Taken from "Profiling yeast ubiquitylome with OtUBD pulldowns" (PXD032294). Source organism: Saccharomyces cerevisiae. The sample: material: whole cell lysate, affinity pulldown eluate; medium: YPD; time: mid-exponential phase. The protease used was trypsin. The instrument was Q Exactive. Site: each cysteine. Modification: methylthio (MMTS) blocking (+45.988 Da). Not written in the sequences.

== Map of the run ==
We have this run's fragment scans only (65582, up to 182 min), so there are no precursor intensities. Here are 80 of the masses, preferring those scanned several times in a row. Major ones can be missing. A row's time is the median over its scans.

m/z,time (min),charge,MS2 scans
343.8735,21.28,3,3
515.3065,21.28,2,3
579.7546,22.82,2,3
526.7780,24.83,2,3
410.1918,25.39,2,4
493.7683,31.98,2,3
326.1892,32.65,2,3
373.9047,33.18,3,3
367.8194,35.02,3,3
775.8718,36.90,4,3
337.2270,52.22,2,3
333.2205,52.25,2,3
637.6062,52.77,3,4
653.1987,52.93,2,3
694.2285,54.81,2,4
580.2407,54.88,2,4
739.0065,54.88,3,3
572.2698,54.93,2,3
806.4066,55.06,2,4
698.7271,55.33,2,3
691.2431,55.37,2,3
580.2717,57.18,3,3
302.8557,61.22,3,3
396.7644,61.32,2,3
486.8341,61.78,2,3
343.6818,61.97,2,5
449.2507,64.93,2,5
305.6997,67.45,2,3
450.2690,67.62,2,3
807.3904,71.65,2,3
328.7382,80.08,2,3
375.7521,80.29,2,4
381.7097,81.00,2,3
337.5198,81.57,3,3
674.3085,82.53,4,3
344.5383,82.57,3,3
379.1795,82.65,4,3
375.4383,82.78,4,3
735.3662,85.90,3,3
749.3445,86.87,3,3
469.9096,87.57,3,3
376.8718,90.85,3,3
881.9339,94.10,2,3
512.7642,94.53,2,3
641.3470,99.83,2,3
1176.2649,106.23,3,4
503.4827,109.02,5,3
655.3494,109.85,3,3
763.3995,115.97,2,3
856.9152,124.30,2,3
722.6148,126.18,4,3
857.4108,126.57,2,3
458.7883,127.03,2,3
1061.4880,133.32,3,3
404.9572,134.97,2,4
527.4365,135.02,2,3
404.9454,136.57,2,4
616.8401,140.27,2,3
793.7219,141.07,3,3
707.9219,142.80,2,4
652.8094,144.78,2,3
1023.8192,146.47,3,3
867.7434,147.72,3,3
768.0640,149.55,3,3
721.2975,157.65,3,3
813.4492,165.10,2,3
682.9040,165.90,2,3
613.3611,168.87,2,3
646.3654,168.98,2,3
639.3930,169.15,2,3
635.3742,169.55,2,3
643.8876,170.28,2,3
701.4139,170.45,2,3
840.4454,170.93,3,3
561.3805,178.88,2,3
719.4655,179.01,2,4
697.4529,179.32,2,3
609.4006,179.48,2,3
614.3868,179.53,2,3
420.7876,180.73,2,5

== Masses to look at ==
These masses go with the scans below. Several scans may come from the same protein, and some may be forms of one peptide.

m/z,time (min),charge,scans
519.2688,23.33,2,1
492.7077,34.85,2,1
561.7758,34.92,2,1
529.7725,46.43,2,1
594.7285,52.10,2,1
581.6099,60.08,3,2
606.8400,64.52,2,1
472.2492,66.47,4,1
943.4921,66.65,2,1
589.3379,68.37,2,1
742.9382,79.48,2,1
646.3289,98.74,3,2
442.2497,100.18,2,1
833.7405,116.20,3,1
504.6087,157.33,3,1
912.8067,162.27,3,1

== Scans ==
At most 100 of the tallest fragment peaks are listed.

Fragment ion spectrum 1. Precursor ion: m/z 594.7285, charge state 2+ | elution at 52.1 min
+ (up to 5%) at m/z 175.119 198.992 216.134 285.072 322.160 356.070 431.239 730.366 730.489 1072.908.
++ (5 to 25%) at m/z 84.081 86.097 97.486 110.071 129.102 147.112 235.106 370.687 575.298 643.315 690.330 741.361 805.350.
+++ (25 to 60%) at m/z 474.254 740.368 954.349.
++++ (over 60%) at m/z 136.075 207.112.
Top candidate: AYCDDTPTEK, probability 99%
Protein: Glutamate--tRNA ligase, cytoplasmic (GUS1, P46655)
Annotation:
147.112,y1
474.254,y4
575.298,y5
690.330,y6
805.350,y7
954.349,y8
235.106,b2
129.102,y1-H2O
207.112,a2
84.081,K-NH3 immonium
136.075,Y immonium

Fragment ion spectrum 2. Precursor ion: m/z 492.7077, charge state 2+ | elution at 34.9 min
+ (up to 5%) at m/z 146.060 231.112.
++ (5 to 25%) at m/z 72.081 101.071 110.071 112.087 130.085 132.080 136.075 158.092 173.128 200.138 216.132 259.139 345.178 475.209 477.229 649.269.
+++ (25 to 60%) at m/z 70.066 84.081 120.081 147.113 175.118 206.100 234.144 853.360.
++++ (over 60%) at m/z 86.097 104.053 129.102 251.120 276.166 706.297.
Top candidate: MFGGDNESK, probability 99%
Protein: tRNA (adenine(58)-N(1))-methyltransferase non-catalytic subunit TRM6 (GCD10, P41814)
Annotation:
147.113,y1
234.144,y2
477.229,y4
649.269,y6
706.297,y7
853.360,y8
129.102,y1-H2O
130.085,y1-NH3
216.132,y2-H2O
345.178,y3-H2O
251.120,a2
84.081,K-NH3 immonium
104.053,M immonium
120.081,F immonium

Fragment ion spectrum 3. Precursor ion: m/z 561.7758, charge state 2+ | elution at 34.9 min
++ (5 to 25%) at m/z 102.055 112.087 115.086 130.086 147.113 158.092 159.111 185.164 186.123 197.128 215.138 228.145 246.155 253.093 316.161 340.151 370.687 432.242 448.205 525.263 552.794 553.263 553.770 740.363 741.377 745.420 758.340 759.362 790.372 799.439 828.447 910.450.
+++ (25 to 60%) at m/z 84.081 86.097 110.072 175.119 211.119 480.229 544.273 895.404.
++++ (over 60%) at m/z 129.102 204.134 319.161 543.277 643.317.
Top candidate: ARHDYFTGR, probability 99%
Protein: Low-affinity Fe(2+) transport protein (FET4, P40988)
Annotation:
175.119,y1
643.317,y5
758.340,y6
895.404,y7
448.205,y7(2+)
228.145,b2
480.229,b4
158.092,y1-NH3
316.161,y3-NH3
211.119,b2-NH3
553.263,precursor-NH3(2+)
110.072,H immonium
112.087,R-NH3 immonium
553.770,precursor-NH3(2+) 13C

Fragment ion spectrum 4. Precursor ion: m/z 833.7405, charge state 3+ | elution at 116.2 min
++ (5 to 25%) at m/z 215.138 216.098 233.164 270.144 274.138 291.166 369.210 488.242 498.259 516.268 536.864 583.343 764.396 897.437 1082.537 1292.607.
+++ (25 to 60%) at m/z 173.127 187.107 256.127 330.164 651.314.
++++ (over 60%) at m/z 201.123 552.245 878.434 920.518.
Top candidate: SVSLELSSIDSSATNQNLVNM[+15.9949]GSK at M+2, probability 85%; another sequence or form, probability 15%
Protein: tRNA (adenine(58)-N(1))-methyltransferase non-catalytic subunit TRM6 (GCD10, P41814)
Annotation:
291.166,y3
552.245,y5
651.314,y6
764.396,y7
878.434,y8
1292.607,y12
187.107,b2
274.138,b3
516.268,b5
488.242,y5-CH4SO
256.127,b3-H2O
369.210,b4-H2O
498.259,b5-H2O
173.127,int. SL-CO
201.123,int. SL
216.098,int. TN
330.164,int. SLE

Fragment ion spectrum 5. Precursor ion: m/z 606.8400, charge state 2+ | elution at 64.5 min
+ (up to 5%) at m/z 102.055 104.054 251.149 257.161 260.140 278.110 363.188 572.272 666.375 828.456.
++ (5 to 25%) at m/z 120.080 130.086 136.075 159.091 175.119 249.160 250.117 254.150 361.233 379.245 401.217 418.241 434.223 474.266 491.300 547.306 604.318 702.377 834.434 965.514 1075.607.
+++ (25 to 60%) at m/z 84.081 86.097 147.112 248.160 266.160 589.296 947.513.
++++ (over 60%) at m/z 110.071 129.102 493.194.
Top candidate: HKLTWLADTK, probability 99%
Protein: Glutamate--tRNA ligase, cytoplasmic (GUS1, P46655)
Annotation:
147.112,y1
248.160,y2
363.188,y3
434.223,y4
547.306,y5
834.434,y7
947.513,y8
474.266,y8(2+)
1075.607,y9
266.160,b2
379.245,b3
666.375,b5
965.514,b8
129.102,y1-H2O
130.086,y1-NH3
361.233,b3-H2O
401.217,int. LTW
84.081,K-NH3 immonium
86.097,L/I immonium
110.071,H immonium
159.091,W immonium

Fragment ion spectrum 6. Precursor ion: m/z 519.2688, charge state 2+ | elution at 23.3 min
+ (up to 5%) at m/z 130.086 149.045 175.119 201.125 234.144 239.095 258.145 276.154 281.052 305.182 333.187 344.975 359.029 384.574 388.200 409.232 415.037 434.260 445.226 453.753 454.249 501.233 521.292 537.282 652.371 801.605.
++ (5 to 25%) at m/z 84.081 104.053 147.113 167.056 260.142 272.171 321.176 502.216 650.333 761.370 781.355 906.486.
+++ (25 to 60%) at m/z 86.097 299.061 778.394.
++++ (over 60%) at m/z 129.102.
Top candidate: MKQESLSSK, probability 99%
Protein: tRNA (adenine(58)-N(1))-methyltransferase non-catalytic subunit TRM6 (GCD10, P41814)
Annotation:
147.113,y1
234.144,y2
321.176,y3
434.260,y4
521.292,y5
650.333,y6
778.394,y7
906.486,y8
260.142,b2
388.200,b3
129.102,y1-H2O
130.086,y1-NH3
761.370,y7-NH3
84.081,K-NH3 immonium
86.097,L/I immonium
104.053,M immonium

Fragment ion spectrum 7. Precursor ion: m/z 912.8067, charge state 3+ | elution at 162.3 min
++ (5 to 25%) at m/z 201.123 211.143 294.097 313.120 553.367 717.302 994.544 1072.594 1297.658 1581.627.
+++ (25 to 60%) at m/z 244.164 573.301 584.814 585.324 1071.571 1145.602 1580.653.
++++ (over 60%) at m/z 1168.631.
Top candidate: EHVHTISLLDFFEPPTLQEIQSR, probability 60%; another sequence or form, probability 40%
Protein: tRNA (adenine(58)-N(1))-methyltransferase non-catalytic subunit TRM6 (GCD10, P41814), if the peptide is right
Annotation:
1071.571,y9
1168.631,y10
584.814,y10(2+)
1297.658,y11
1145.602,b10
573.301,b10(2+)
201.123,int. IS

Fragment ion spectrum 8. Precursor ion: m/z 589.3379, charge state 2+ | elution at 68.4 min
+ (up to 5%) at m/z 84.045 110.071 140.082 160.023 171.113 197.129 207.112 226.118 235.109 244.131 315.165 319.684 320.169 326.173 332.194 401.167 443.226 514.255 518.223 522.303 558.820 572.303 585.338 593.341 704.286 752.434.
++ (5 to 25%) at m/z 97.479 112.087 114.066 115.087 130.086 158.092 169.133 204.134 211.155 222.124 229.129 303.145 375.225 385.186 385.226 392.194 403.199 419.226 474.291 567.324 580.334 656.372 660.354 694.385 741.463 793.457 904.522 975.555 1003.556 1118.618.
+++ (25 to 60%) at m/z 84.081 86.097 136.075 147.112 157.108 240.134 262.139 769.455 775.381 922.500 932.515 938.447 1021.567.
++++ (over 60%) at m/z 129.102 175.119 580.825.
Top candidate: RVEVTALYAR, probability 99%
Protein: Low-affinity Fe(2+) transport protein (FET4, P40988)
Annotation:
175.119,y1
522.303,y4
593.341,y5
694.385,y6
793.457,y7
922.500,y8
1021.567,y9
585.338,b5
656.372,b6
769.455,b7
932.515,b8
1003.556,b9
157.108,y1-H2O
158.092,y1-NH3
229.129,y2-NH3
392.194,y3-NH3
567.324,b5-H2O
319.684,b6-H2O(2+)
752.434,b7-NH3
741.463,a7
904.522,a8
975.555,a9
580.334,precursor-H2O(2+)
580.825,precursor-NH3(2+)
207.112,int. YA-CO
235.109,int. YA
419.226,int. ALYA
84.045,E-H2O immonium
86.097,L/I immonium
112.087,R-NH3 immonium
136.075,Y immonium

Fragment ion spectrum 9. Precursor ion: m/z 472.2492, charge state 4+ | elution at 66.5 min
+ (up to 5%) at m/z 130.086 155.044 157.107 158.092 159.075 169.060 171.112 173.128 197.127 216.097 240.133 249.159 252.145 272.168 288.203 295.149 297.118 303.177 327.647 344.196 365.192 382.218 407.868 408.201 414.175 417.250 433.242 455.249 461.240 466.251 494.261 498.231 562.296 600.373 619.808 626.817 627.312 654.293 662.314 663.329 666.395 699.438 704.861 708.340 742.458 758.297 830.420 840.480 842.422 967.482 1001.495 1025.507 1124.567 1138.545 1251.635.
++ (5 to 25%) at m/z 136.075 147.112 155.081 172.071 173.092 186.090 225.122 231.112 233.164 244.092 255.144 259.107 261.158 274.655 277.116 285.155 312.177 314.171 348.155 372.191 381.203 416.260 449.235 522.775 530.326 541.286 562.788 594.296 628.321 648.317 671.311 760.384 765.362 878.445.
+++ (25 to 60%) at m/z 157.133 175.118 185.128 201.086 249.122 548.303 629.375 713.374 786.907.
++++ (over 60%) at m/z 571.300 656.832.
Top candidate: IAEFLGNPGARPDVHHR, probability 99%
Protein: Low-affinity Fe(2+) transport protein (FET4, P40988)
Annotation:
175.118,y1
312.177,y2
449.235,y3
225.122,y3(2+)
548.303,y4
274.655,y4(2+)
663.329,y5
760.384,y6
494.261,y8(2+)
522.775,y9(2+)
571.300,y10(2+)
381.203,y10(3+)
628.321,y11(2+)
656.832,y12(2+)
713.374,y13(2+)
786.907,y14(2+)
185.128,b2
314.171,b3
461.240,b4
157.107,y1-H2O
158.092,y1-NH3
295.149,y2-NH3
1124.567,y10-NH3
562.296,y10-H2O(2+)
562.788,y10-NH3(2+)
619.808,y11-NH3(2+)
648.317,y12-NH3(2+)
704.861,y13-NH3(2+)
842.422,y15-H2O(2+)
157.133,a2
433.242,a4
155.081,int. PG
171.112,int. LG
172.071,int. GN
173.092,int. AE-CO
201.086,int. AE
233.164,int. FL-CO
249.122,int. EF-CO
259.107,int. EF-H2O
261.158,int. FL
277.116,int. EF
285.155,int. LGN
348.155,int. AEF
382.218,int. PGAR
594.296,int. PGARPD

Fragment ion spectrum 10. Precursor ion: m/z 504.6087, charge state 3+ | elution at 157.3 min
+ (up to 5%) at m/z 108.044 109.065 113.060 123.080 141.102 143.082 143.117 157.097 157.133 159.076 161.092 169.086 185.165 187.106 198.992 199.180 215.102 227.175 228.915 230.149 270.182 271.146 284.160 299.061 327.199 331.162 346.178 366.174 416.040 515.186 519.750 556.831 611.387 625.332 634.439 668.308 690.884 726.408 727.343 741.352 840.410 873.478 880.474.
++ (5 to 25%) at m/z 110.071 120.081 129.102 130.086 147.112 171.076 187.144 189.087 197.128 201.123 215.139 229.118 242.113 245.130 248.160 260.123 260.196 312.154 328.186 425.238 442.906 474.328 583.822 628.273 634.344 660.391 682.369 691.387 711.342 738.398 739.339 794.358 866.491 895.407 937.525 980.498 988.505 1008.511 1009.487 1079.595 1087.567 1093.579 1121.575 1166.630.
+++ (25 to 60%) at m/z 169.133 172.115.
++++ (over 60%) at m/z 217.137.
Top candidate: PVDLVDFDHLITK, probability 99%
Protein: Glutamate--tRNA ligase, cytoplasmic (GUS1, P46655)
Annotation:
147.112,y1
248.160,y2
474.328,y4
611.387,y5
726.408,y6
873.478,y7
988.505,y8
1087.567,y9
197.128,b2
312.154,b3
425.238,b4
519.750,b9(2+)
129.102,y1-H2O
130.086,y1-NH3
230.149,y2-H2O
169.133,a2
284.160,a3
328.186,int. VDL
366.174,int. DHL
515.186,int. DFDH
110.071,H immonium
120.081,F immonium

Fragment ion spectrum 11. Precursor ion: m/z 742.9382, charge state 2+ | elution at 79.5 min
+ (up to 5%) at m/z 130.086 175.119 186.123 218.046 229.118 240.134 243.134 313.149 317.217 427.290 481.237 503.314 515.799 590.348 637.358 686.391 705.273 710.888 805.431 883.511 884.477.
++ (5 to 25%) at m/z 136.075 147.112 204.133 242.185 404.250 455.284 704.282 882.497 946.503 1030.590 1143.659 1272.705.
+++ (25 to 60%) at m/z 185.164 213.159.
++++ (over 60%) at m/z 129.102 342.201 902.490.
Top candidate: IVELKPNTSVSLGK, probability 99%
Protein: tRNA (adenine(58)-N(1))-methyltransferase non-catalytic subunit TRM6 (GCD10, P41814)
Annotation:
147.112,y1
204.133,y2
317.217,y3
404.250,y4
503.314,y5
590.348,y6
805.431,y8
902.490,y9
1030.590,y10
515.799,y10(2+)
1143.659,y11
1272.705,y12
686.391,y13(2+)
213.159,b2
342.201,b3
455.284,b4
129.102,y1-H2O
130.086,y1-NH3
186.123,y2-H2O
884.477,y9-H2O
185.164,a2
427.290,a4
229.118,int. VE
242.185,int. LK
243.134,int. EL
313.149,int. PNT

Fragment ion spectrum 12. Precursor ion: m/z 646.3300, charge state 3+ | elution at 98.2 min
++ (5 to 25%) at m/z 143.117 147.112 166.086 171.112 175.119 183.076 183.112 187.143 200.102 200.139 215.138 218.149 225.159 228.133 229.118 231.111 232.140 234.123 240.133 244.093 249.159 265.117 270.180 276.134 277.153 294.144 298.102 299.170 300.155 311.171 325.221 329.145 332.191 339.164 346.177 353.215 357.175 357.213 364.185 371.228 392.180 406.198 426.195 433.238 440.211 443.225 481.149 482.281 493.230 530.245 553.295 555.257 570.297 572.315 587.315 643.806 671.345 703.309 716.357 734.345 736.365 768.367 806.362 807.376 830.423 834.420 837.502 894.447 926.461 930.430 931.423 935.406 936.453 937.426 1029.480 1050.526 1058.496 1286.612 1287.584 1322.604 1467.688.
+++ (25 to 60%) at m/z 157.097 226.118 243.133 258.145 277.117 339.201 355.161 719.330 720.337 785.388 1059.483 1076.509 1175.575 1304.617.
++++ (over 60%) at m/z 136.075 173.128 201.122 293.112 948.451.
Top candidate: VGLSLYEVQYNTHTNAK, probability 99%
Protein: Retrograde regulation protein 2 (RTG2, P32608)
Annotation:
147.112,y1
218.149,y2
332.191,y3
433.238,y4
570.297,y5
671.345,y6
785.388,y7
948.451,y8
1076.509,y9
1175.575,y10
1304.617,y11
1467.688,y12
734.345,y12(2+)
157.097,b2
270.180,b3
357.213,b4
200.139,y2-H2O
201.122,y2-NH3
768.367,y7-NH3
931.423,y8-NH3
1058.496,y9-H2O
1059.483,y9-NH3
530.245,y9-NH3(2+)
1286.612,y11-H2O
1287.584,y11-NH3
643.806,y11-H2O(2+)
339.201,b4-H2O
143.117,int. GL-CO
171.112,int. GL
228.133,int. VQ
229.118,int. EV
240.133,int. GLS-H2O
249.159,int. LY-CO
258.145,int. GLS
265.117,int. YE-CO
277.153,int. LY
293.112,int. YE
339.164,int. EVQ-H2O
346.177,int. SLY-H2O
357.175,int. EVQ
364.185,int. SLY
371.228,int. GLSL
392.180,int. YEV
406.198,int. LYE
493.230,int. SLYE
136.075,Y immonium

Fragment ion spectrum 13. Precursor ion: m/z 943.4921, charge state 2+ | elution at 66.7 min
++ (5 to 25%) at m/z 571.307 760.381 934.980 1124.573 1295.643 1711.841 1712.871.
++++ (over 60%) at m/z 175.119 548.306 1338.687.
The same neutral mass as scan 9, in a different charge state and at about the same time. Shared peaks include scan 9's y1, y4, y6 and y10(2+).
Top candidate: IAEFLGNPGARPDVHHR, probability 90%
Protein: Low-affinity Fe(2+) transport protein (FET4, P40988)
Annotation:
175.119,y1
548.306,y4
760.381,y6
571.307,y10(2+)
1338.687,b13
1711.841,b16
1124.573,y10-NH3
1295.643,y12-NH3
934.980,precursor-NH3(2+)

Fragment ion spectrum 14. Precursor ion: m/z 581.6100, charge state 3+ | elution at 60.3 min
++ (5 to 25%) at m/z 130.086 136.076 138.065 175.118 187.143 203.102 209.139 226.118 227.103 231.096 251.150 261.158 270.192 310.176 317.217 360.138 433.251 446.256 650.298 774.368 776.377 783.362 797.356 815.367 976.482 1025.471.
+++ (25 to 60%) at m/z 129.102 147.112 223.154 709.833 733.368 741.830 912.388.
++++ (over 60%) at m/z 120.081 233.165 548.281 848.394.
Top candidate: IFTEEM[+15.9949]KN[+0.9840]GTEEGLK, probability 99%
Protein: Glutamate--tRNA ligase, cytoplasmic (GUS1, P46655)
Annotation:
147.112,y1
317.217,y3
446.256,y4
733.368,y7
848.394,y8
976.482,y9
741.830,y13(2+)
815.367,y14(2+)
261.158,b2
129.102,y1-H2O
130.086,y1-NH3
709.833,y13-CH4SO(2+)
783.362,y14-CH4SO(2+)
233.165,a2
203.102,int. TE-CO
231.096,int. TE
360.138,int. TEE
120.081,F immonium

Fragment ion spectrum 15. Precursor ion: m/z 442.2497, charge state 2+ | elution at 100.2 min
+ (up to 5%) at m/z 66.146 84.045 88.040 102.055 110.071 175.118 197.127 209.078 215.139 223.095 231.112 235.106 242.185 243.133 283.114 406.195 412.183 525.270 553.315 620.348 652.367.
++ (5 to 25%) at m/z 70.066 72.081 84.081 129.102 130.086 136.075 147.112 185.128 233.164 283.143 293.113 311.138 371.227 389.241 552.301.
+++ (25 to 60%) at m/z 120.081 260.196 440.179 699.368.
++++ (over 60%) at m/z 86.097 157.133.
Top candidate: ALFYEIK, probability 99%
Protein: Retrograde regulation protein 2 (RTG2, P32608)
Annotation:
147.112,y1
260.196,y2
389.241,y3
552.301,y4
699.368,y5
185.128,b2
129.102,y1-H2O
130.086,y1-NH3
242.185,y2-H2O
371.227,y3-H2O
157.133,a2
215.139,int. EI-CO
243.133,int. EI
283.143,int. FY-CO
293.113,int. YE
311.138,int. FY
406.195,int. YEI
440.179,int. FYE
84.045,E-H2O immonium
84.081,K-NH3 immonium
86.097,L/I immonium
102.055,E immonium
120.081,F immonium
136.075,Y immonium

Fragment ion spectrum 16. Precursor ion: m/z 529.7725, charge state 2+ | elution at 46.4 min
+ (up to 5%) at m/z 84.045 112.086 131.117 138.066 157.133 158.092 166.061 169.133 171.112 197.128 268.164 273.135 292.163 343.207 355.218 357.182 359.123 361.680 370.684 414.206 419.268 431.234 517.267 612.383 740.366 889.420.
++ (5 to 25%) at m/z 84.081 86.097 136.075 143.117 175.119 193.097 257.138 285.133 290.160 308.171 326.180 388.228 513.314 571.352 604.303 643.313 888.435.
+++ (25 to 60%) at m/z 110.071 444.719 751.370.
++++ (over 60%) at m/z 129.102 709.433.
Top candidate: AVHFSEGGVR, probability 99%
Protein: Retrograde regulation protein 2 (RTG2, P32608)
Annotation:
175.119,y1
388.228,y4
517.267,y5
604.303,y6
751.370,y7
888.435,y8
444.719,y8(2+)
171.112,b2
308.171,b3
158.092,y1-NH3
290.160,b3-H2O
143.117,a2
84.045,E-H2O immonium
110.071,H immonium
112.086,R-NH3 immonium

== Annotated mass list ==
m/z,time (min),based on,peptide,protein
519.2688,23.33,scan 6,MKQESLSSK,GCD10
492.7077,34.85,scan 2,MFGGDNESK,GCD10
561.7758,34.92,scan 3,ARHDYFTGR,FET4
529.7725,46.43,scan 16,AVHFSEGGVR,RTG2
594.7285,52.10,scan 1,AYCDDTPTEK,GUS1
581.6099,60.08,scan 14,IFTEEM[+15.9949]KN[+0.9840]GTEEGLK,GUS1
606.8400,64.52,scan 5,HKLTWLADTK,GUS1
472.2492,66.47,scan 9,IAEFLGNPGARPDVHHR,FET4
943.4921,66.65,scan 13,IAEFLGNPGARPDVHHR,FET4
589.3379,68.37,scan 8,RVEVTALYAR,FET4
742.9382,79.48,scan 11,IVELKPNTSVSLGK,GCD10
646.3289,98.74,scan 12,VGLSLYEVQYNTHTNAK,RTG2
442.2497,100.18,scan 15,ALFYEIK,RTG2
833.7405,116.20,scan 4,SVSLELSSIDSSATNQNLVNM[+15.9949]GSK at M+2,GCD10
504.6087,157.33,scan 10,PVDLVDFDHLITK,GUS1
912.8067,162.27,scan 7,EHVHTISLLDFFEPPTLQEIQSR (uncertain),"GCD10, if the peptide is right"

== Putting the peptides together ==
- Scans 1, 5, 10 and 14: 4 peptides of Glutamate--tRNA ligase, cytoplasmic (GUS1, P46655). These scans cover residues 293-302, 326-340, 607-616 and 620-632 of its 708 residues.
- Scans 2, 4, 6 and 11: 4 peptides of tRNA (adenine(58)-N(1))-methyltransferase non-catalytic subunit TRM6 (GCD10, P41814). These scans cover residues 24-37, 112-135, 147-155 and 255-263 of its 478 residues. Scan 7 may belong here too.
- Scans 3, 8, 9 and 13: 3 peptides of Low-affinity Fe(2+) transport protein (FET4, P40988). These scans cover residues 4-20, 297-305 and 523-532 of its 552 residues.
- Scans 12, 15 and 16: 3 peptides of Retrograde regulation protein 2 (RTG2, P32608). These scans cover residues 52-68, 203-209 and 326-335 of its 588 residues.